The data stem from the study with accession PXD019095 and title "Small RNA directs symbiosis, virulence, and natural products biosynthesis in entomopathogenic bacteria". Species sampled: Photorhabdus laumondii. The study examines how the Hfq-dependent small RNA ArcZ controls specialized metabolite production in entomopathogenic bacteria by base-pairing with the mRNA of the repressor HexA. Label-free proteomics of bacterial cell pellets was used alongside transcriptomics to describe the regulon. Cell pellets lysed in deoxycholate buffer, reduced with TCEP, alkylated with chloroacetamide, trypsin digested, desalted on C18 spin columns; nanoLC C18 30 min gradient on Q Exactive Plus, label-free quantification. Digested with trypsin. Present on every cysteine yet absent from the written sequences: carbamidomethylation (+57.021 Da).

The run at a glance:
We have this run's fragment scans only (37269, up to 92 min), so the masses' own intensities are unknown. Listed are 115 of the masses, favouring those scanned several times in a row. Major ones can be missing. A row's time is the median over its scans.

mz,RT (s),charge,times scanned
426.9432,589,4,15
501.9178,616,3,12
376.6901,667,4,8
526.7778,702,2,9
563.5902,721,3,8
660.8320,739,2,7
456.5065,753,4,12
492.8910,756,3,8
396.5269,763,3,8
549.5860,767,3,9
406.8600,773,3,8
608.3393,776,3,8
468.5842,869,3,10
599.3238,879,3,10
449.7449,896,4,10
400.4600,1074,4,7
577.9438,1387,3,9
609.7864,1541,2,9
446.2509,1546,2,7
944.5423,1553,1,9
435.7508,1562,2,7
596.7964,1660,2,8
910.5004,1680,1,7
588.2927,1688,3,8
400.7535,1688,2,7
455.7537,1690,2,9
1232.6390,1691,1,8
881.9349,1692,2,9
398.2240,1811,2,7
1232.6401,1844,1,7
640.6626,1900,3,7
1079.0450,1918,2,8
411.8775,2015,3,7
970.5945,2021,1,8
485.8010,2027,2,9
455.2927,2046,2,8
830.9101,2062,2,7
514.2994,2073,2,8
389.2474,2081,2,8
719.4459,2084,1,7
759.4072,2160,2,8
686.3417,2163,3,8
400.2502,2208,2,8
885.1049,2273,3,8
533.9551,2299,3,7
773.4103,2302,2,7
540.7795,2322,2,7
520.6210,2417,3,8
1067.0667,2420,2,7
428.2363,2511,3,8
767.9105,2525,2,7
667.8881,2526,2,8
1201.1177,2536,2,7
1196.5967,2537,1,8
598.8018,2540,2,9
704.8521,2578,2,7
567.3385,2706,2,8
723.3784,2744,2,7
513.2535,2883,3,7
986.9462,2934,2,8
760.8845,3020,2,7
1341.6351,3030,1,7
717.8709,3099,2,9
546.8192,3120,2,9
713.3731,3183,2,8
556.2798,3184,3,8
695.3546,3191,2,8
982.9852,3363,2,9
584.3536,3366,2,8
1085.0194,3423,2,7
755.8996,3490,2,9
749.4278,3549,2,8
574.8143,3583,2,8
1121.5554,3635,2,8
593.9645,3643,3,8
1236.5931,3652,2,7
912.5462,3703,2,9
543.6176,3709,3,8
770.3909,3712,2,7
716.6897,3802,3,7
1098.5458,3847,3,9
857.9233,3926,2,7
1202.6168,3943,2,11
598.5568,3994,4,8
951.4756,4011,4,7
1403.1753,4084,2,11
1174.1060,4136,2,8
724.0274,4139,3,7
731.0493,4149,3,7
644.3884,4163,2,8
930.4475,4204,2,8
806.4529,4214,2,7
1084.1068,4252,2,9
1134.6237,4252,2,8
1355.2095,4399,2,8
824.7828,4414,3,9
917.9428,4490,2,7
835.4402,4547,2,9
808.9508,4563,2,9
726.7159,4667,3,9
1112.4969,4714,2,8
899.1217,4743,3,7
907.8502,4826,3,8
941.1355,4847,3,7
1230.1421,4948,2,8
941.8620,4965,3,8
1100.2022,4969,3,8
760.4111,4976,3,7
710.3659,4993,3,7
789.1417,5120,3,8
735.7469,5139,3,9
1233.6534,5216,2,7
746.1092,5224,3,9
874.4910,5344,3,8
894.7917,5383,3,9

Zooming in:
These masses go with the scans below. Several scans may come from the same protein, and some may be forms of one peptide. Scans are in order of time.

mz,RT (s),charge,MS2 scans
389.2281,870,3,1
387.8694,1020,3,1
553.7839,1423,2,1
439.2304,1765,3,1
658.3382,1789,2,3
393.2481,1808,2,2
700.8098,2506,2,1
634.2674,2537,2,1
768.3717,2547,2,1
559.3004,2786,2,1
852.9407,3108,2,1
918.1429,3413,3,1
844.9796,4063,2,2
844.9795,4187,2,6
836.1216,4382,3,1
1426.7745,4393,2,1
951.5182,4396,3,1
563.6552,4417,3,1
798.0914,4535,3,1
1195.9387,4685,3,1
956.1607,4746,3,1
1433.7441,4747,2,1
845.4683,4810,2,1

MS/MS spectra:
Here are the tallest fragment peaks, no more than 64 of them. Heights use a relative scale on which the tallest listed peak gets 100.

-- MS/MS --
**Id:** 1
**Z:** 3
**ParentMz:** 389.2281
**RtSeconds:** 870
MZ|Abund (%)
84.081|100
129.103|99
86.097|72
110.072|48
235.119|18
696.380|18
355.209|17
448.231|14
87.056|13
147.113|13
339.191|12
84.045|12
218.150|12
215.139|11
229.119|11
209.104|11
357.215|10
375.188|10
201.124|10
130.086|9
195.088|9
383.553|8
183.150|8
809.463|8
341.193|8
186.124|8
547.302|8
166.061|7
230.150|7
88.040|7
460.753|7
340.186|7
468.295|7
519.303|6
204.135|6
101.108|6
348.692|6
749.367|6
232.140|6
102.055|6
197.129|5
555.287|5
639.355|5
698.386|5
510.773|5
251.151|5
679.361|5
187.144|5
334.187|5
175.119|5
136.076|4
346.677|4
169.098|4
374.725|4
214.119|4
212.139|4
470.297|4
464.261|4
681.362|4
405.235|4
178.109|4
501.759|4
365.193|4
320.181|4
Identified fragments:
147.113	y1
218.150	y2
355.209	y3
178.109	y3++
468.295	y4
639.355	y6
320.181	y6++
696.380	y7
348.692	y7++
809.463	y8
405.235	y8++
357.215	b3
470.297	b4
698.386	b7
129.103	y1-H2O
130.086	y1-NH3
201.124	y2-NH3
679.361	y7-NH3
460.753	y9-H2O++
510.773	y10-NH3++
340.186	b3-NH3
681.362	b7-NH3
101.108	a1
383.553	p-NH3+++
209.104	int. HA
229.119	int. VE
251.151	int. IH
365.193	int. NIH
84.045	imm(E-H2O)
84.081	imm(K-NH3)
86.097	imm(L/I)
87.056	imm(N)
102.055	imm(E)
110.072	imm(H)
Leading candidate: KVELGGNIHAK
Reliability: 99%
Close rivals: none found
Source protein: endopeptidase La (GPY51_00250, A0A6L9JIA9)

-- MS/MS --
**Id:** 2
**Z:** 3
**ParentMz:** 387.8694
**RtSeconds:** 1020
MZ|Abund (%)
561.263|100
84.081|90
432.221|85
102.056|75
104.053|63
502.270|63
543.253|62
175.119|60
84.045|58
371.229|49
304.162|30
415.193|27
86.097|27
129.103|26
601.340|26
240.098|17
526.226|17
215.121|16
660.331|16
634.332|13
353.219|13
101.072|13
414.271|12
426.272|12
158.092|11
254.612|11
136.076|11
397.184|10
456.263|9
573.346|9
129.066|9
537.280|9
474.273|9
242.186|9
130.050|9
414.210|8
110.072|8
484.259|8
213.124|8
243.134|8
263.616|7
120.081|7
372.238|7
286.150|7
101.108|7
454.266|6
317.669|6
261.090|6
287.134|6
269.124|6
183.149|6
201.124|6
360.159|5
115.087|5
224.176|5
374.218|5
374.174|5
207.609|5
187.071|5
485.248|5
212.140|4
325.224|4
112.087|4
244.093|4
Identified fragments:
175.119	y1
304.162	y2
432.221	y3
561.263	y4
660.331	y5
242.186	b2
371.229	b3
502.270	b4
601.340	b5
158.092	y1-NH3
286.150	y2-H2O
287.134	y2-NH3
414.210	y3-H2O
415.193	y3-NH3
207.609	y3-H2O++
543.253	y4-H2O
224.176	b2-H2O
353.219	b3-H2O
484.259	b4-H2O
485.248	b4-NH3
101.108	a1
474.273	a4
573.346	a5
243.134	int. LE
261.090	int. EM
360.159	int. EMV
374.174	int. LEM
84.045	imm(E-H2O)
84.081	imm(K-NH3)
86.097	imm(L/I)
101.072	imm(Q)
102.056	imm(E)
104.053	imm(M)
112.087	imm(R-NH3)
372.238	b3 13C
Leading candidate: KLEMVEQER
Reliability: 99%
Close rivals: none found
Source protein: tRNA uridine 5-carboxymethylaminomethyl modification enzyme MnmG (mnmG, Q7NA86)

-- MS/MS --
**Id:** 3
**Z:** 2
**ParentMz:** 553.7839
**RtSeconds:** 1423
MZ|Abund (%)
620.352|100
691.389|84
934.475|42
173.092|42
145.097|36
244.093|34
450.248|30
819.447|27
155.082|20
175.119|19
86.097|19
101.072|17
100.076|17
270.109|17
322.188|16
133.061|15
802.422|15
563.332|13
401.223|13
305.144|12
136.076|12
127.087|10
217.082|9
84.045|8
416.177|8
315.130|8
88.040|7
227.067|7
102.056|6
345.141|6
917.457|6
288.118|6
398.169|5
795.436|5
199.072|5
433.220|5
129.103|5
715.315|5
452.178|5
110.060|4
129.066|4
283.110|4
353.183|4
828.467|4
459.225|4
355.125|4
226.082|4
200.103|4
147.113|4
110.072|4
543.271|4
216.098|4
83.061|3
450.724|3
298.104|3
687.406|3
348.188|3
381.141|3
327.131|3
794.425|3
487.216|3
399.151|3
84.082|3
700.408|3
Identified fragments:
175.119	y1
322.188	y2
450.248	y3
563.332	y4
620.352	y5
691.389	y6
819.447	y7
934.475	y8
173.092	b2
288.118	b3
416.177	b4
487.216	b5
433.220	y3-NH3
802.422	y7-NH3
917.457	y8-NH3
459.225	y8-NH3++
155.082	b2-H2O
270.109	b3-H2O
398.169	b4-H2O
399.151	b4-NH3
145.097	a2
129.066	int. AG
199.072	int. TD-H2O
200.103	int. QA
216.098	int. DQ-CO
217.082	int. TD
244.093	int. DQ
315.130	int. DQA
327.131	int. TDQ-H2O
345.141	int. TDQ
84.045	imm(Q-NH3)
86.097	imm(L/I)
88.040	imm(D)
101.072	imm(Q)
Leading candidate: ATDQAGIQFR
Reliability: 99%
Close rivals: none found
Source protein: tRNA uridine 5-carboxymethylaminomethyl modification enzyme MnmG (mnmG, Q7NA86)

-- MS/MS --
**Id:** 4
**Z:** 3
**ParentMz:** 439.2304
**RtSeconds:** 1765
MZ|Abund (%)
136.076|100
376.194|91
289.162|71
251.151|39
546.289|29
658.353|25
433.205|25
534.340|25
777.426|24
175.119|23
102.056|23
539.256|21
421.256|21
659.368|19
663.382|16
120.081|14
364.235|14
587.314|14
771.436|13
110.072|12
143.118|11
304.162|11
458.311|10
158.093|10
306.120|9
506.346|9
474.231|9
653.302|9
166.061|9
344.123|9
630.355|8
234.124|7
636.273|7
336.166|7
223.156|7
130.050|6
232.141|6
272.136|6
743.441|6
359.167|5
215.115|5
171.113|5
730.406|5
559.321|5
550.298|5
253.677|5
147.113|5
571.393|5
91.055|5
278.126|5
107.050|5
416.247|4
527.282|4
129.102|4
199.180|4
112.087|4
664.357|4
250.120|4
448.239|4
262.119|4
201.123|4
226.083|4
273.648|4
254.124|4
Identified fragments:
175.119	y1
232.141	y2
289.162	y3
376.194	y4
539.256	y5
653.302	y6
251.151	b2
364.235	b3
421.256	b4
534.340	b5
663.382	b6
777.426	b7
158.093	y1-NH3
215.115	y2-NH3
272.136	y3-NH3
359.167	y4-NH3
636.273	y6-NH3
223.156	a2
506.346	a5
143.118	int. IG-CO
171.113	int. IG
102.056	imm(E)
110.072	imm(H)
112.087	imm(R-NH3)
136.076	imm(Y)
Leading candidate: IHIGLENYSGGR
Reliability: 99%
Close rivals: none found
Source protein: tRNA uridine 5-carboxymethylaminomethyl modification enzyme MnmG (mnmG, Q7NA86)

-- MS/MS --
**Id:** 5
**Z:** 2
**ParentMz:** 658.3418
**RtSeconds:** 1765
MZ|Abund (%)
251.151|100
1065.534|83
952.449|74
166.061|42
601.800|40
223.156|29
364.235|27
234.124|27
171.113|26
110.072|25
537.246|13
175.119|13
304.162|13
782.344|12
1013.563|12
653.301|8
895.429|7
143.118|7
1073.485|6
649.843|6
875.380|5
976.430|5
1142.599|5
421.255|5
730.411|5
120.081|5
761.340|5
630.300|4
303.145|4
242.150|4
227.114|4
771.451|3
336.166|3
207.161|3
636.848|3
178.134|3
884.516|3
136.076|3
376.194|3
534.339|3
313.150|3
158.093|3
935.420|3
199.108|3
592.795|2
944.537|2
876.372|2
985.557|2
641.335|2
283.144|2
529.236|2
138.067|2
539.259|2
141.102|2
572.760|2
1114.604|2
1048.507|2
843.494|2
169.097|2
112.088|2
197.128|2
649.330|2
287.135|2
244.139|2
Same neutral mass as scan 4, in a different charge state and at about the same time. Recurring here: scan 4's b2, b3, b4, b5, y1, y4, y5 and y6.
Identified fragments:
175.119	y1
376.194	y4
539.259	y5
653.301	y6
782.344	y7
895.429	y8
952.449	y9
1065.534	y10
601.800	y11++
251.151	b2
364.235	b3
421.255	b4
534.339	b5
158.093	y1-NH3
935.420	y9-NH3
1048.507	y10-NH3
592.795	y11-H2O++
223.156	a2
649.330	p-H2O++
143.118	int. IG-CO
171.113	int. IG
110.072	imm(H)
112.088	imm(R-NH3)
136.076	imm(Y)
Leading candidate: IHIGLENYSGGR
Reliability: 99%
Close rivals: none found
Source protein: tRNA uridine 5-carboxymethylaminomethyl modification enzyme MnmG (mnmG, Q7NA86)

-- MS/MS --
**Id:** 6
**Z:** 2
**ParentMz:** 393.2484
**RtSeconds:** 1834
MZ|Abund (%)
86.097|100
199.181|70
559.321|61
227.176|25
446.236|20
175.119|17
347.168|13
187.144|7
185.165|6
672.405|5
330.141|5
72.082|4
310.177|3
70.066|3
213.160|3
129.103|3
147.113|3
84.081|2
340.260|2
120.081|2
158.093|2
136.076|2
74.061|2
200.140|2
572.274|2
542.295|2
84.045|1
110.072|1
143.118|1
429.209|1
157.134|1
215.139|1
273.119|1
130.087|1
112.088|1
Identified fragments:
175.119	y1
347.168	y3
446.236	y4
559.321	y5
672.405	y6
227.176	b2
340.260	b3
158.093	y1-NH3
273.119	y2-NH3
330.141	y3-NH3
429.209	y4-NH3
542.295	y5-NH3
199.181	a2
185.165	int. LV-CO
213.160	int. LV
72.082	imm(V)
86.097	imm(L/I)
112.088	imm(R-NH3)
Leading candidate: LILVGDR
Reliability: 99%
Close rivals: none found
Source protein: endopeptidase La (GPY51_00250, A0A6L9JIA9)

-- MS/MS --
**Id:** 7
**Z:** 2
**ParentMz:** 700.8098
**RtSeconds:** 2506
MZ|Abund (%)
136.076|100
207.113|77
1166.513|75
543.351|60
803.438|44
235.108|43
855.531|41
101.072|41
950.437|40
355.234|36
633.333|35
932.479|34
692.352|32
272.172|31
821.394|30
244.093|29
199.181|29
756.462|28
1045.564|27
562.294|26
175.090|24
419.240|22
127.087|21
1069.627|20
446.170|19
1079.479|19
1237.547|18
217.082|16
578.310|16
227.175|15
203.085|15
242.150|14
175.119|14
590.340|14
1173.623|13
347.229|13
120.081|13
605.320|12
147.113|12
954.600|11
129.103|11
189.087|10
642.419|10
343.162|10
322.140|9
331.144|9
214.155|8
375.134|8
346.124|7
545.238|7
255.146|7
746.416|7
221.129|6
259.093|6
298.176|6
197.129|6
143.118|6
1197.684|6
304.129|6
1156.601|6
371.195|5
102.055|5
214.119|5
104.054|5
Identified fragments:
175.119	y1
272.172	y2
419.240	y3
605.320	y4
692.352	y5
821.394	y6
950.437	y7
1079.479	y8
1166.513	y9
1237.547	y10
235.108	b2
322.140	b3
255.146	y2-NH3
304.129	b3-H2O
207.113	a2
189.087	int. SE-CO
217.082	int. SE
259.093	int. EE
346.124	int. SEE
102.055	imm(E)
120.081	imm(F)
136.076	imm(Y)
Leading candidate: YASEEESWFPR
Reliability: 99%
Close rivals: none found
Source protein: tRNA uridine 5-carboxymethylaminomethyl modification enzyme MnmG (mnmG, Q7NA86)
Likely also present: IIQLEGIAGTSAAR (2+), giving b2 227.175, b3 355.234, y6 562.294, y7 633.333, y8 746.416, y9 803.438, y10 932.479, y11 1045.564, y12 1173.623

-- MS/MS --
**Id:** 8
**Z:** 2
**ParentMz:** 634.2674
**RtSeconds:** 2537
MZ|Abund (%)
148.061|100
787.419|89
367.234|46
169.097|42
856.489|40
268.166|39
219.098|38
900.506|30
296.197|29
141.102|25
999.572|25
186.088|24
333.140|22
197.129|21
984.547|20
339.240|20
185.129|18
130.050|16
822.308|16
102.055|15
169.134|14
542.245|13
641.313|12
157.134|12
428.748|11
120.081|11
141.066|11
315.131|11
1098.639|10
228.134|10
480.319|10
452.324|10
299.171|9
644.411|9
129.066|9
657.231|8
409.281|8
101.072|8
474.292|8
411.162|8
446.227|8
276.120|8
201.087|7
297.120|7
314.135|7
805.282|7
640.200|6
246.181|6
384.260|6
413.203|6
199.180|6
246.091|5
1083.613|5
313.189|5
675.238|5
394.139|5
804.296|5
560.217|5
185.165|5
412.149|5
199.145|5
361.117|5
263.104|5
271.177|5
Identified fragments:
148.061	y1
219.098	y2
276.120	y3
333.140	y4
446.227	y5
315.131	b3
560.217	b5
675.238	b6
822.308	b7
130.050	y1-H2O
201.087	y2-H2O
297.120	b3-H2O
411.162	b4-H2O
412.149	b4-NH3
657.231	b6-H2O
804.296	b7-H2O
805.282	b7-NH3
102.055	a1
186.088	int. GGA
228.134	int. IGG
299.171	int. IGGA
361.117	int. NMD
394.139	int. MDF
101.072	imm(Q)
120.081	imm(F)
Leading candidate: EGQNMDFIGGAE
Reliability: 99%
Close rivals: none found
Source protein: Large ribosomal subunit protein uL23 (rplW, Q7MYF3)
Likely also present: APVVIPTDVEVK (2+), giving b2 169.097, y2 246.181, b3 268.166, b4 367.234, y4 474.292, b5 480.319, y7 787.419, y8 900.506, y9 999.572, y10 1098.639

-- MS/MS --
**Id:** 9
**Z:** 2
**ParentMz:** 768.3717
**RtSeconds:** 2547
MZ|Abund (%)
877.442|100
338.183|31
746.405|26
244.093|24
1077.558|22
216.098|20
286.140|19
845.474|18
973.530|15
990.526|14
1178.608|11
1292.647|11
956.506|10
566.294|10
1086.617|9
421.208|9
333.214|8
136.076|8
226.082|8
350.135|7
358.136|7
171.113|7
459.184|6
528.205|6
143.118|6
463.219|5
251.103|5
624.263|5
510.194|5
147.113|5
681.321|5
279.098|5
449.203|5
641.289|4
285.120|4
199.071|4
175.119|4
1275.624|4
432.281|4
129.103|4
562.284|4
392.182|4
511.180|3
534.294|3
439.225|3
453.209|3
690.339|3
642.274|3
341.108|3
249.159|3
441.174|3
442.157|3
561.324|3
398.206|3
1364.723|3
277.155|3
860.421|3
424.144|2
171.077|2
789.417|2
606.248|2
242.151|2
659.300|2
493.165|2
Identified fragments:
175.119	y1
338.183	y2
453.209	y3
566.294	y4
681.321	y5
877.442	y7
439.225	y7++
990.526	y8
1077.558	y9
1178.608	y10
1292.647	y11
244.093	b2
358.136	b3
459.184	b4
659.300	b6
860.421	y7-NH3
1275.624	y11-NH3
226.082	b2-H2O
341.108	b3-NH3
441.174	b4-H2O
442.157	b4-NH3
528.205	b5-H2O
641.289	b6-H2O
642.274	b6-NH3
216.098	a2
251.103	int. DY-CO
279.098	int. DY
392.182	int. LDY
136.076	imm(Y)
Leading candidate: NENTSLPVDLDYR
Reliability: 99%
Close rivals: none found
Source protein: tRNA uridine 5-carboxymethylaminomethyl modification enzyme MnmG (mnmG, Q7NA86)
Likely also present: VADYLQVGQEVSVK (2+), giving y1 147.113, b2 171.113, b3 286.140, y3 333.214, y4 432.281, b4 449.203, y5 561.324, b5 562.284, b6 690.339, y7 746.405, b7 789.417, y8 845.474, y9 973.530, y10 1086.617, y12 1364.723

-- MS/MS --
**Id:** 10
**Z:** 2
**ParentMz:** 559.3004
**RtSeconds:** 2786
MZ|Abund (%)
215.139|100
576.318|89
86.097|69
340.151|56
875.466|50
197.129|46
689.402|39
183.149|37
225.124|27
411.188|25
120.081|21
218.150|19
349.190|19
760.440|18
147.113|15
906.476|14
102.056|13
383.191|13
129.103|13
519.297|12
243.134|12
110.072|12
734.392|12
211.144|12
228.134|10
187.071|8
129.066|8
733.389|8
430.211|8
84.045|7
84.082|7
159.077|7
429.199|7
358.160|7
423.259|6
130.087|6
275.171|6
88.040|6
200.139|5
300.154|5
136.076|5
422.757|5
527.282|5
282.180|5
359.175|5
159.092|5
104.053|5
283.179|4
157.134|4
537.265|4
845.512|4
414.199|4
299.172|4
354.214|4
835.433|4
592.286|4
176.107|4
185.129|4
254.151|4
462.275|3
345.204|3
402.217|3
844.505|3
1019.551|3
Identified fragments:
147.113	y1
218.150	y2
349.190	y3
462.275	y4
519.297	y5
576.318	y6
689.402	y7
345.204	y7++
760.440	y8
875.466	y9
243.134	b2
358.160	b3
429.199	b4
129.103	y1-H2O
130.087	y1-NH3
200.139	y2-H2O
225.124	b2-H2O
340.151	b3-H2O
411.188	b4-H2O
102.056	a1
215.139	a2
157.134	int. AL-CO
159.077	int. DA-CO
185.129	int. AL
187.071	int. DA
228.134	int. LGG
299.172	int. ALGG
300.154	int. IDA
359.175	int. GGLM
84.045	imm(E-H2O)
84.082	imm(K-NH3)
86.097	imm(L/I)
88.040	imm(D)
104.053	imm(M)
Leading candidate: EIDALGGLMAK
Reliability: 99%
Close rivals: none found
Source protein: tRNA uridine 5-carboxymethylaminomethyl modification enzyme MnmG (mnmG, Q7NA86)

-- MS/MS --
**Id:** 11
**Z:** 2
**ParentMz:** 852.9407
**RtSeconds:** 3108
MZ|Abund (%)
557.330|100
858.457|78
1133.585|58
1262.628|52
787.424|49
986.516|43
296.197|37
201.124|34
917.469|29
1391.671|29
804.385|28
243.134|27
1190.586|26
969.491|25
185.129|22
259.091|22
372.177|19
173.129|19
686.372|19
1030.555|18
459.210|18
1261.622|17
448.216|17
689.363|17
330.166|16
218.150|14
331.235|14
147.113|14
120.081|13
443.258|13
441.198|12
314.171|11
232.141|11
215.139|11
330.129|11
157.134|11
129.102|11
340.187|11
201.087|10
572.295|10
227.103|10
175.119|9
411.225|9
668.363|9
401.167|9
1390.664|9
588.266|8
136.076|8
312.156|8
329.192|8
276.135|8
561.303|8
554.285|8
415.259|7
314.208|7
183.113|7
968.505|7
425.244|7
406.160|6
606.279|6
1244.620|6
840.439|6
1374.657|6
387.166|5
Identified fragments:
147.113	y1
218.150	y2
331.235	y3
557.330	y5
686.372	y6
787.424	y7
858.457	y8
986.516	y9
1133.585	y10
1262.628	y11
1391.671	y12
201.124	b2
314.208	b3
572.295	b5
129.102	y1-H2O
668.363	y6-H2O
840.439	y8-H2O
968.505	y9-H2O
969.491	y9-NH3
1244.620	y11-H2O
183.113	b2-H2O
296.197	b3-H2O
425.244	b4-H2O
554.285	b5-H2O
173.129	a2
157.134	int. LA-CO
185.129	int. LA
215.139	int. LE-CO
227.103	int. EP
243.134	int. LE
259.091	int. EE
276.135	int. FQ
312.156	int. SLE-H2O
314.171	int. ELA
330.166	int. SLE
340.187	int. PEL
372.177	int. LEE
406.160	int. EEF
411.225	int. PELA
448.216	int. FQAT
459.210	int. SLEE
120.081	imm(F)
Leading candidate: LSLEEFQATEPELAK
Reliability: 99%
Close rivals: none found
Source protein: endopeptidase La (GPY51_00250, A0A6L9JIA9)

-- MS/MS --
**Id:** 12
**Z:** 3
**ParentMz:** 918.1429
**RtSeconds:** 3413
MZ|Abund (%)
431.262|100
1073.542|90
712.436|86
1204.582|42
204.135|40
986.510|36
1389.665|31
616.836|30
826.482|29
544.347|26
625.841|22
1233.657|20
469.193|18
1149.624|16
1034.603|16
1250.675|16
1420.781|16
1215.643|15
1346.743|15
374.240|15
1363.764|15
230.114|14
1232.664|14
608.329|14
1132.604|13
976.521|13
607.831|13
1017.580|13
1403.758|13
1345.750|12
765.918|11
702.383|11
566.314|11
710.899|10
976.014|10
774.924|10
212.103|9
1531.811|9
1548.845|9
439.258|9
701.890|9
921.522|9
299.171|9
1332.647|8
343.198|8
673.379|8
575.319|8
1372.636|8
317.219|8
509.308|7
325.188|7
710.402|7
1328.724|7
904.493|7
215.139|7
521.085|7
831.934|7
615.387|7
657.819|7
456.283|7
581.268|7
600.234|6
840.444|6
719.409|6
Identified fragments:
204.135	y2
317.219	y3
374.240	y4
431.262	y5
544.347	y6
615.387	y7
712.436	y8
826.482	y9
986.510	y10
1073.542	y11
1204.582	y12
1332.647	y13
1389.665	y14
230.114	b2
343.198	b3
456.283	b4
921.522	b8
1034.603	b9
1149.624	b10
575.319	b10++
1250.675	b11
625.841	b11++
1363.764	b12
1420.781	b13
710.899	b13++
1548.845	b14
774.924	b14++
840.444	b15++
657.819	y13-H2O++
1372.636	y14-NH3
212.103	b2-H2O
325.188	b3-H2O
439.258	b4-NH3
904.493	b8-NH3
1017.580	b9-NH3
1132.604	b10-NH3
566.314	b10-H2O++
1232.664	b11-H2O
1233.657	b11-NH3
616.836	b11-H2O++
1345.750	b12-H2O
1346.743	b12-NH3
673.379	b12-H2O++
1403.758	b13-NH3
701.890	b13-H2O++
702.383	b13-NH3++
1531.811	b14-NH3
765.918	b14-H2O++
831.934	b15-NH3++
215.139	int. TL
299.171	int. LGQ
509.308	int. PAIGGI
Leading candidate: QTLLLTHNIDTLGQMSCNPAIGGIGK
Reliability: 99%
Close rivals: none found
Source protein: tRNA uridine 5-carboxymethylaminomethyl modification enzyme MnmG (mnmG, Q7NA86)

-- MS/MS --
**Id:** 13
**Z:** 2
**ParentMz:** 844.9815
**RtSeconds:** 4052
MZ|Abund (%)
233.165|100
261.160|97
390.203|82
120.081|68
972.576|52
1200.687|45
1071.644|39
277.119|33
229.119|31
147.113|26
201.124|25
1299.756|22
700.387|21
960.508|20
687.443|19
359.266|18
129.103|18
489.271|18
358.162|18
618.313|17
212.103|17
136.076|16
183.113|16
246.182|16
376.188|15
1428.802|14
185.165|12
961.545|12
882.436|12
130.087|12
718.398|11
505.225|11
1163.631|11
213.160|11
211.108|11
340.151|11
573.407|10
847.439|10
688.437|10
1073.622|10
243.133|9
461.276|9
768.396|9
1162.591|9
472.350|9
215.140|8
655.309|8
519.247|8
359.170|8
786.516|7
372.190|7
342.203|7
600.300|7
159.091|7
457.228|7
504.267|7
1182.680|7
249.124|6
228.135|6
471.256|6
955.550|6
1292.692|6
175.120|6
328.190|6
Identified fragments:
147.113	y1
246.182	y2
359.266	y3
472.350	y4
687.443	y6
786.516	y7
972.576	y9
1071.644	y10
1200.687	y11
1299.756	y12
1428.802	y13
261.160	b2
390.203	b3
489.271	b4
618.313	b5
129.103	y1-H2O
130.087	y1-NH3
955.550	y9-NH3
1182.680	y11-H2O
372.190	b3-H2O
600.300	b5-H2O
233.165	a2
461.276	a4
185.165	int. LV-CO
201.124	int. EV-CO
211.108	int. EV-H2O
213.160	int. LV
215.140	int. TL
229.119	int. EV
249.124	int. FE-CO
277.119	int. FE
328.190	int. VEV
340.151	int. EVE-H2O
358.162	int. EVE
376.188	int. FEV
457.228	int. EVEV
505.225	int. FEVE
120.081	imm(F)
359.170	int. EVE 13C
688.437	y6 13C
Leading candidate: LFEVEVEGVNTLLVK
Reliability: 99%
Close rivals: none found
Source protein: Large ribosomal subunit protein uL23 (rplW, Q7MYF3)

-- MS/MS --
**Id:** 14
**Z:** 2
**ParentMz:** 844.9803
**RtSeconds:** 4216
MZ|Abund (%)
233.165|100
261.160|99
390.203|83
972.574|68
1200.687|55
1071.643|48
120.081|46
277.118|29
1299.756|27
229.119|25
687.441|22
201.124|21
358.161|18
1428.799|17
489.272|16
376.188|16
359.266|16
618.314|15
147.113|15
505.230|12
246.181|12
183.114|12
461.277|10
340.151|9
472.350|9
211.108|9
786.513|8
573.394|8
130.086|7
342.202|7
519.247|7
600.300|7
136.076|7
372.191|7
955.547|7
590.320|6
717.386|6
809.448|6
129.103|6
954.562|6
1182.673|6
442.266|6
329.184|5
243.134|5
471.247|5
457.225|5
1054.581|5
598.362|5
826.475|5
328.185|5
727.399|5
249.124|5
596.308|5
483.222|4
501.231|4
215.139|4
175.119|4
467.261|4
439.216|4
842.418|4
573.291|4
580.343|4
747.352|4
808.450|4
Same precursor as scan 13, but 3 min later. Recurring here: that scan's y4, y6, y7, y9, y10, y11, y12 and y13.
Identified fragments:
147.113	y1
246.181	y2
359.266	y3
472.350	y4
573.394	y5
687.441	y6
786.513	y7
972.574	y9
1071.643	y10
1200.687	y11
1299.756	y12
1428.799	y13
261.160	b2
390.203	b3
489.272	b4
618.314	b5
717.386	b6
129.103	y1-H2O
130.086	y1-NH3
954.562	y9-H2O
955.547	y9-NH3
1182.673	y11-H2O
372.191	b3-H2O
600.300	b5-H2O
233.165	a2
461.277	a4
590.320	a5
201.124	int. EV-CO
211.108	int. EV-H2O
215.139	int. TL
229.119	int. EV
249.124	int. FE-CO
277.118	int. FE
328.185	int. VEV
329.184	int. NTL
340.151	int. EVE-H2O
358.161	int. EVE
376.188	int. FEV
442.266	int. NTLL
457.225	int. EVEV
505.230	int. FEVE
120.081	imm(F)
Leading candidate: LFEVEVEGVNTLLVK
Reliability: 99%
Close rivals: none found
Source protein: Large ribosomal subunit protein uL23 (rplW, Q7MYF3)

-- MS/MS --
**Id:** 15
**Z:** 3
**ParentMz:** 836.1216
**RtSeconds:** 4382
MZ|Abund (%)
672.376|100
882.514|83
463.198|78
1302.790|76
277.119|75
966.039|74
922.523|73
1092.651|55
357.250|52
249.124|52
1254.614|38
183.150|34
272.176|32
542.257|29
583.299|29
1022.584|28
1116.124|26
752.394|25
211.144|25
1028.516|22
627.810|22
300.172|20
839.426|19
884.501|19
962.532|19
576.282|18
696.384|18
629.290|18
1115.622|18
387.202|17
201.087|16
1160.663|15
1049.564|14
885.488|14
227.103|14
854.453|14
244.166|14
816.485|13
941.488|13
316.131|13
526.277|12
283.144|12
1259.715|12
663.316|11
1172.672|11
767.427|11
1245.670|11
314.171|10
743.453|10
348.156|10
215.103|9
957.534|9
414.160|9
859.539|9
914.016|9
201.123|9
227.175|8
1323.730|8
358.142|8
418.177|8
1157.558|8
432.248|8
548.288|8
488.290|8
Identified fragments:
357.250	y3
488.290	y4
672.376	y6
882.514	y8
1092.651	y10
1302.790	y12
816.485	y15++
922.523	y17++
966.039	y18++
1022.584	y19++
1115.622	y20++
277.119	b2
463.198	b3
576.282	b4
663.316	b5
914.016	y17-NH3++
249.124	a2
548.288	a4
183.150	int. PL-CO
201.123	int. LS
211.144	int. PL
272.176	int. WL-CO
300.172	int. WL
316.131	int. EW
387.202	int. WLS
414.160	int. PDSN
526.277	int. PIPSM
542.257	int. PDSNK
1116.124	y20++ 13C
Leading candidate: FEWLSPDSNKPLPLPIPSMPLK
Reliability: 99%
Close rivals: none found
Source protein: endopeptidase La (GPY51_00250, A0A6L9JIA9)

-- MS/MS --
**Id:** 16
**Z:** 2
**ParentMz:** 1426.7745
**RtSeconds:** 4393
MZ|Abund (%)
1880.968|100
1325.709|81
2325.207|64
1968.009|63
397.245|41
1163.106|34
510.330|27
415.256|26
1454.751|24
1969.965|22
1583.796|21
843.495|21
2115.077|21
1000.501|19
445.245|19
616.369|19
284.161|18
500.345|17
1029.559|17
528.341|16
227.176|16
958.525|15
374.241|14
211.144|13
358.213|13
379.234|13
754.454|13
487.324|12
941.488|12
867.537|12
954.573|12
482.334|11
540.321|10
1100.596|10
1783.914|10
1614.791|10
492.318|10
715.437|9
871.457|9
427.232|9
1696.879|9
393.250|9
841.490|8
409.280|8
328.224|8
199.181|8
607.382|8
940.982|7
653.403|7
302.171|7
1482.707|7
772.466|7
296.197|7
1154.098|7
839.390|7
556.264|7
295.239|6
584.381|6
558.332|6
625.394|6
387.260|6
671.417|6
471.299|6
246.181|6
Identified fragments:
246.181	y2
374.241	y3
487.324	y4
616.369	y5
715.437	y6
843.495	y7
958.525	y8
1029.559	y9
1100.596	y10
1325.709	y12
1454.751	y13
1583.796	y14
1696.879	y15
1783.914	y16
1880.968	y17
940.982	y17++
1968.009	y18
2115.077	y19
2325.207	y21
1163.106	y21++
227.176	b2
328.224	b3
415.256	b4
528.341	b5
625.394	b6
941.488	y8-NH3
1154.098	y21-H2O++
397.245	b4-H2O
510.330	b5-H2O
607.382	b6-H2O
867.537	b8-H2O
954.573	b9-H2O
199.181	a2
387.260	a4
500.345	a5
211.144	int. LP
284.161	int. LTS-H2O
302.171	int. LTS
358.213	int. PLF
445.245	int. PLFS
471.299	int. LPLF
556.264	int. PSLEE
Leading candidate: LLTSLPLFSPSLEEPQAADQVEIQVK
Reliability: 99%
Close rivals: none found
Source protein: tRNA uridine 5-carboxymethylaminomethyl modification enzyme MnmG (mnmG, Q7NA86)

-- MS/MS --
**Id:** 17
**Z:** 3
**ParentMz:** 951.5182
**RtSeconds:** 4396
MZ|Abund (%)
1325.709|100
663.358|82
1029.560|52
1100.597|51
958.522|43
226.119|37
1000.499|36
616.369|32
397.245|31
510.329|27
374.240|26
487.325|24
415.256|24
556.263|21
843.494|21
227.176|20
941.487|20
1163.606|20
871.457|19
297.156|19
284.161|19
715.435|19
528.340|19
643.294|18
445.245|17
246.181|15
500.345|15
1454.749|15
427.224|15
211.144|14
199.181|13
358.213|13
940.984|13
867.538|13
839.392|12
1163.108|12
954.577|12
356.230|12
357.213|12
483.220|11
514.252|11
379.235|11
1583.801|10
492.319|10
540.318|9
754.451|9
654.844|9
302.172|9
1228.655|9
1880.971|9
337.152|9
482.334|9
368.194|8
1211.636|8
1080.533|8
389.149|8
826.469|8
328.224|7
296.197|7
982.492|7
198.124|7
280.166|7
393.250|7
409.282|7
The same neutral mass as scan 16, in a different charge state and at about the same time. The peaks in common include scan 16's y9, y10, y12, y13, y14, y17, y17++ and y21++.
Identified fragments:
246.181	y2
374.240	y3
487.325	y4
616.369	y5
715.435	y6
843.494	y7
958.522	y8
1029.560	y9
1100.597	y10
1228.655	y11
1325.709	y12
663.358	y12++
1454.749	y13
1583.801	y14
1880.971	y17
940.984	y17++
1163.108	y21++
227.176	b2
328.224	b3
415.256	b4
528.340	b5
356.230	y3-H2O
357.213	y3-NH3
826.469	y7-NH3
941.487	y8-NH3
1211.636	y11-NH3
654.844	y12-NH3++
397.245	b4-H2O
510.329	b5-H2O
867.538	b8-H2O
954.577	b9-H2O
199.181	a2
500.345	a5
198.124	int. PQ-CO
211.144	int. LP
226.119	int. PQ
284.161	int. LTS-H2O
297.156	int. PQA
302.172	int. LTS
358.213	int. PLF
368.194	int. PQAA
427.224	int. PSLE
445.245	int. PLFS
483.220	int. PQAAD
556.263	int. PSLEE
1163.606	y21++ 13C
Leading candidate: LLTSLPLFSPSLEEPQAADQVEIQVK
Reliability: 99%
Close rivals: none found
Source protein: tRNA uridine 5-carboxymethylaminomethyl modification enzyme MnmG (mnmG, Q7NA86)

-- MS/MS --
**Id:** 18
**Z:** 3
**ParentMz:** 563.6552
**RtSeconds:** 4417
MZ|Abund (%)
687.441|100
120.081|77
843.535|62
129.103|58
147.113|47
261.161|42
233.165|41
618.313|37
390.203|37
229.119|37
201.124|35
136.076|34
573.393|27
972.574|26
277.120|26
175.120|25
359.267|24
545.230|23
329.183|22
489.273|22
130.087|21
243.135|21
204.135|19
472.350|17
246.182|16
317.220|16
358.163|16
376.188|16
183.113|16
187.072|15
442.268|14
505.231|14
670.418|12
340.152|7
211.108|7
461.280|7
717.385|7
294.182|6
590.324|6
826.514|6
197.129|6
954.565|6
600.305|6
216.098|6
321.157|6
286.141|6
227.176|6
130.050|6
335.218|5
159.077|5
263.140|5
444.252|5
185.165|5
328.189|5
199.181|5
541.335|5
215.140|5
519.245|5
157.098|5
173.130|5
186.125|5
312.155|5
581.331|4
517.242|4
Same neutral mass as scan 14, in a different charge state, but 3 min later. The peaks in common include that scan's b6, y1, y2, y3, y4, y5, y6 and y9.
Identified fragments:
147.113	y1
246.182	y2
359.267	y3
472.350	y4
573.393	y5
687.441	y6
843.535	y8
972.574	y9
261.161	b2
390.203	b3
489.273	b4
618.313	b5
717.385	b6
129.103	y1-H2O
130.087	y1-NH3
670.418	y6-NH3
335.218	y6-H2O++
826.514	y8-NH3
954.565	y9-H2O
600.305	b5-H2O
233.165	a2
461.280	a4
590.324	a5
157.098	int. GV
159.077	int. EG-CO
187.072	int. EG
197.129	int. TL-H2O
199.181	int. LL-CO
201.124	int. EV-CO
211.108	int. EV-H2O
215.140	int. TL
216.098	int. NT
227.176	int. LL
229.119	int. EV
277.120	int. FE
286.141	int. VEG
328.189	int. VEV
329.183	int. NTL
340.152	int. EVE-H2O
358.163	int. EVE
376.188	int. FEV
442.268	int. NTLL
505.231	int. FEVE
120.081	imm(F)
Leading candidate: LFEVEVEGVNTLLVK
Reliability: 99%
Close rivals: none found
Source protein: Large ribosomal subunit protein uL23 (rplW, Q7MYF3)

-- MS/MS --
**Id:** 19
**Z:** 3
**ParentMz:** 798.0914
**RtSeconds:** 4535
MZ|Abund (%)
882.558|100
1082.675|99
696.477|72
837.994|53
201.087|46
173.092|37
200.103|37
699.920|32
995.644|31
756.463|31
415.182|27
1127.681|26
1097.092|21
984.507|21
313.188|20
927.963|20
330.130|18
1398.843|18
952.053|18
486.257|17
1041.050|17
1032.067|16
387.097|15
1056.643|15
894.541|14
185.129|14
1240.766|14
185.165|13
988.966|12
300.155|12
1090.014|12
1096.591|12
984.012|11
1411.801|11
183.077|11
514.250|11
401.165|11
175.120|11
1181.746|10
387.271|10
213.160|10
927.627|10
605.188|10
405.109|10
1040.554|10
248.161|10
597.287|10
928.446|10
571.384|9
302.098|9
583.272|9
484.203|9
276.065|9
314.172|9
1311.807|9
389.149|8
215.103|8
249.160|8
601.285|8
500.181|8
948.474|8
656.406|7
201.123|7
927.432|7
Identified fragments:
248.161	y2
571.384	y5
1056.643	y9
1127.681	y10
1240.766	y11
1311.807	y12
656.406	y12++
1398.843	y13
699.920	y13++
756.463	y14++
837.994	y15++
894.541	y16++
952.053	y17++
1032.067	y18++
1096.591	y19++
201.087	b2
330.130	b3
605.188	b5
183.077	b2-H2O
173.092	a2
314.172	int. LAE
387.097	int. ECD-H2O
389.149	int. CDI
405.109	int. ECD
1097.092	y19++ 13C
Leading candidate: AEECDIYLSALAESIRPLLTK
Reliability: 90%
Close rivals: none found
Source protein: endopeptidase La (GPY51_00250, A0A6L9JIA9)

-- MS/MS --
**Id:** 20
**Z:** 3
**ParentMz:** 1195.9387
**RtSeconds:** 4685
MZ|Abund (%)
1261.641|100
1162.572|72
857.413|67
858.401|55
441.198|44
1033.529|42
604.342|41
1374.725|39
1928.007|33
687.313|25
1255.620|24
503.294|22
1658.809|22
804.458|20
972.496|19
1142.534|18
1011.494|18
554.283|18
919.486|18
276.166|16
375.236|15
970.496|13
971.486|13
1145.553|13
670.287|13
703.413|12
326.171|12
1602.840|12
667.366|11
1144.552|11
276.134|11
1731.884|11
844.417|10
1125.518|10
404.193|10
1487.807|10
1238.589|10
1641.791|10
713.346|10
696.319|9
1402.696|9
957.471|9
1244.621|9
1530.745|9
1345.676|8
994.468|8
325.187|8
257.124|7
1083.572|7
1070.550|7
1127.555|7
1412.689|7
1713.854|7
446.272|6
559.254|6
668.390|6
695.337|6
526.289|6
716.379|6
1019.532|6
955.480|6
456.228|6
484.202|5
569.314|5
Identified fragments:
276.166	y2
375.236	y3
446.272	y4
503.294	y5
604.342	y6
703.413	y7
804.458	y8
919.486	y9
1033.529	y10
1162.572	y11
1261.641	y12
1374.725	y13
1487.807	y14
1602.840	y15
1731.884	y16
1928.007	y18
559.254	b5
687.313	b6
1011.494	b9
1142.534	b10
1255.620	b11
1402.696	b12
1530.745	b13
1658.809	b14
1144.552	y11-H2O
1145.553	y11-NH3
1244.621	y12-NH3
1713.854	y16-H2O
1019.532	y19-H2O++
670.287	b6-NH3
994.468	b9-NH3
1125.518	b10-NH3
1238.589	b11-NH3
1641.791	b14-NH3
257.124	int. QQ
276.134	int. FQ
325.187	int. PNL
326.171	int. PVE
404.193	int. FQQ
441.198	int. PVED
456.228	int. PNLM
554.283	int. PVEDL
569.314	int. PNLMI
667.366	int. PVEDLI
716.379	int. PNLMIF
Leading candidate: MALENQPNLMIFQQPVEDLIVENDTVTGAVTR
Reliability: 99%
Close rivals: none found
Source protein: tRNA uridine 5-carboxymethylaminomethyl modification enzyme MnmG (mnmG, Q7NA86)

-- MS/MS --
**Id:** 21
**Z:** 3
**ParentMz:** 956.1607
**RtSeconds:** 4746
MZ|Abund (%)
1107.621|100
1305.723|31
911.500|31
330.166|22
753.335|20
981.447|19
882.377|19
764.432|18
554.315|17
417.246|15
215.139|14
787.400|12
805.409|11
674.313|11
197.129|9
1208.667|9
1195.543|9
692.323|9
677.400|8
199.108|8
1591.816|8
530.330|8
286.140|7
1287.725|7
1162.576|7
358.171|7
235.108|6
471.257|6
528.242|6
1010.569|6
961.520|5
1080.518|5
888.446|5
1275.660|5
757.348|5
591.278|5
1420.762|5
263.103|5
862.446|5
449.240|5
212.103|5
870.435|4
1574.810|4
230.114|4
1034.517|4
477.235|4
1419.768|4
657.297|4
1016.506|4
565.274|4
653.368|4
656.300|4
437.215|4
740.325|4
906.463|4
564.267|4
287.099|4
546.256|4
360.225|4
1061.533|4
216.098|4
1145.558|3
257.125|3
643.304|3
Identified fragments:
360.225	y3
417.246	y4
530.330	y5
677.400	y6
764.432	y7
911.500	y8
1010.569	y9
1107.621	y10
554.315	y10++
1208.667	y11
1305.723	y12
653.368	y12++
1419.768	y13
1591.816	y15
215.139	b2
330.166	b3
477.235	b4
564.267	b5
692.323	b6
805.409	b7
906.463	b8
1034.517	b9
1162.576	b10
1275.660	b11
197.129	b2-H2O
546.256	b5-H2O
674.313	b6-H2O
787.400	b7-H2O
888.446	b8-H2O
1016.506	b9-H2O
1145.558	b10-NH3
449.240	a4
199.108	int. PT
212.103	int. NP
216.098	int. SQ
230.114	int. TQ
235.108	int. FS
257.125	int. QQ
263.103	int. DF
287.099	int. GDN
358.171	int. TQQ
471.257	int. QLTQ
1420.762	y13 13C
Leading candidate: TIDFSQLTQQLGDNPTPVFSFLGNVK
Reliability: 99%
Close rivals: none found
Source protein: tRNA uridine 5-carboxymethylaminomethyl modification enzyme MnmG (mnmG, Q7NA86)
Likely also present: EGVITVEEGTGLEDELDVVEGMQFDR (3+), giving b3 286.140, y3 437.215, y4 565.274, y6 753.335, y7 882.377, y8 981.447, y9 1080.518, y10 1195.543

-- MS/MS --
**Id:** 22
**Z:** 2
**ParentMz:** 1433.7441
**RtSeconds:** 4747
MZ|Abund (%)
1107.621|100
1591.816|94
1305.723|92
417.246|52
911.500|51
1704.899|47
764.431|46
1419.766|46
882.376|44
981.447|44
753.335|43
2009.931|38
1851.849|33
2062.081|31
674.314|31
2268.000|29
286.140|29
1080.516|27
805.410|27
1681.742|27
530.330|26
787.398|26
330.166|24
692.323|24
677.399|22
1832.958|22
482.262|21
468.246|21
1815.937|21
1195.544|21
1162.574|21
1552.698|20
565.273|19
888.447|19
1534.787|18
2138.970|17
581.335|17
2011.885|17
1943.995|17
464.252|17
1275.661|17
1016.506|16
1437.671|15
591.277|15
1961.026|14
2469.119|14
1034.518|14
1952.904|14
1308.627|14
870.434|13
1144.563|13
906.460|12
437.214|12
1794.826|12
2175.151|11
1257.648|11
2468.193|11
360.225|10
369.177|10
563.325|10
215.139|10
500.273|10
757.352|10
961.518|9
Same neutral mass as scan 21, at another charge and at about the same time. The peaks in common include scan 21's y5, y6, y7, y8, y10, y12, y13 and y15.
Identified fragments:
360.225	y3
417.246	y4
530.330	y5
677.399	y6
764.431	y7
911.500	y8
1107.621	y10
1305.723	y12
1419.766	y13
1534.787	y14
1591.816	y15
1704.899	y16
1832.958	y17
1961.026	y18
2062.081	y19
2175.151	y20
215.139	b2
330.166	b3
692.323	b6
805.410	b7
906.460	b8
1034.518	b9
1162.574	b10
1275.661	b11
1815.937	y17-NH3
1943.995	y18-NH3
674.314	b6-H2O
787.398	b7-H2O
888.447	b8-H2O
1016.506	b9-H2O
1144.563	b10-H2O
1257.648	b11-H2O
Leading candidate: TIDFSQLTQQLGDNPTPVFSFLGNVK
Reliability: 90%
Close rivals: none found
Source protein: tRNA uridine 5-carboxymethylaminomethyl modification enzyme MnmG (mnmG, Q7NA86)
Likely also present: EGVITVEEGTGLEDELDVVEGMQFDR (2+), giving b3 286.140, y3 437.214, b5 500.273, y4 565.273, y6 753.335, y7 882.376, y8 981.447, y9 1080.516, y10 1195.544, y11 1308.627, y12 1437.671, y13 1552.698, y14 1681.742, y15 1794.826, y16 1851.849, y17 1952.904, y18 2009.931, y19 2138.970, y20 2268.000

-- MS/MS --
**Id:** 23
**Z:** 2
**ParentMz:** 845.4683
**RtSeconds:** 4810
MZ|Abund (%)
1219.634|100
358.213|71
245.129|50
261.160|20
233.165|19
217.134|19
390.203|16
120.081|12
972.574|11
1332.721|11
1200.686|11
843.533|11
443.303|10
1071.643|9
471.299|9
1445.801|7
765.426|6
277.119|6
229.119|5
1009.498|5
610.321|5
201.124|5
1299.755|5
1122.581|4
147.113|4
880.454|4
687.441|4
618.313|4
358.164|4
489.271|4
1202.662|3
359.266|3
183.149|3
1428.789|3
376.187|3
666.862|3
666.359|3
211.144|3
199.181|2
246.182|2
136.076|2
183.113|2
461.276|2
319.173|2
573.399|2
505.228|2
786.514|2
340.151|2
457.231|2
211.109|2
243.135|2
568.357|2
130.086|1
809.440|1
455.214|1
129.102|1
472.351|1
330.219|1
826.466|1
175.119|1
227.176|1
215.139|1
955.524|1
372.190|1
Identified fragments:
147.113	y1
246.182	y2
359.266	y3
472.351	y4
573.399	y5
687.441	y6
786.514	y7
843.533	y8
972.574	y9
1071.643	y10
1200.686	y11
1299.755	y12
1428.789	y13
261.160	b2
390.203	b3
489.271	b4
618.313	b5
129.102	y1-H2O
130.086	y1-NH3
372.190	b3-H2O
233.165	a2
461.276	a4
340.151	int. EVE-H2O
358.164	int. EVE
376.187	int. FEV
457.231	int. EVEV
505.228	int. FEVE
120.081	imm(F)
Leading candidate: LFEVEVEGVNTLLVK at M+1
Reliability: 90%
Close rivals: none found
Source protein: Large ribosomal subunit protein uL23 (rplW, Q7MYF3)

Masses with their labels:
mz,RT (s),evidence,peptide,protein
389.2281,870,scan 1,KVELGGNIHAK,endopeptidase La (A0A6L9JIA9)
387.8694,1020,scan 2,KLEMVEQER,mnmG
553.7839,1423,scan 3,ATDQAGIQFR,mnmG
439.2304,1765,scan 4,IHIGLENYSGGR,mnmG
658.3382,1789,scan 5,IHIGLENYSGGR,mnmG
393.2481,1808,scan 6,LILVGDR,endopeptidase La (A0A6L9JIA9)
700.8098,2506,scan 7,YASEEESWFPR,mnmG
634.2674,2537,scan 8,EGQNMDFIGGAE,rplW
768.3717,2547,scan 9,NENTSLPVDLDYR,mnmG
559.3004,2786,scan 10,EIDALGGLMAK,mnmG
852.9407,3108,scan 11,LSLEEFQATEPELAK,endopeptidase La (A0A6L9JIA9)
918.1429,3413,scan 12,QTLLLTHNIDTLGQMSCNPAIGGIGK,mnmG
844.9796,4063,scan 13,LFEVEVEGVNTLLVK,rplW
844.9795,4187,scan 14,LFEVEVEGVNTLLVK,rplW
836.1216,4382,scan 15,FEWLSPDSNKPLPLPIPSMPLK,endopeptidase La (A0A6L9JIA9)
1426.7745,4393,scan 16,LLTSLPLFSPSLEEPQAADQVEIQVK,mnmG
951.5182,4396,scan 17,LLTSLPLFSPSLEEPQAADQVEIQVK,mnmG
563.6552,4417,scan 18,LFEVEVEGVNTLLVK,rplW
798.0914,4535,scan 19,AEECDIYLSALAESIRPLLTK,endopeptidase La (A0A6L9JIA9)
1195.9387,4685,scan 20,MALENQPNLMIFQQPVEDLIVENDTVTGAVTR,mnmG
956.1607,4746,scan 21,TIDFSQLTQQLGDNPTPVFSFLGNVK,mnmG
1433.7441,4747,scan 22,TIDFSQLTQQLGDNPTPVFSFLGNVK,mnmG
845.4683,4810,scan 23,LFEVEVEGVNTLLVK at M+1,rplW

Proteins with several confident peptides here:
- Scans 1, 6, 11, 15 and 19: 5 peptides of endopeptidase La (GPY51_00250, A0A6L9JIA9). These scans cover residues 83-103, 198-219, 222-243 and 408-418 of its 598 residues.
- Scans 2, 3, 4, 5, 7, 9, 10, 12, 16, 17, 20, 21 and 22: 10 peptides of tRNA uridine 5-carboxymethylaminomethyl modification enzyme MnmG (mnmG, Q7NA86). These scans cover residues 31-56, 62-82, 110-141, 163-174, 209-234, 394-404, 469-477, 522-547 and 565-577 of its 629 residues.
- Scans 8, 13, 14, 18 and 23: 2 peptides of Large ribosomal subunit protein uL23 (rplW, Q7MYF3). These scans cover residues 50-64 and 89-100 of its 100 residues.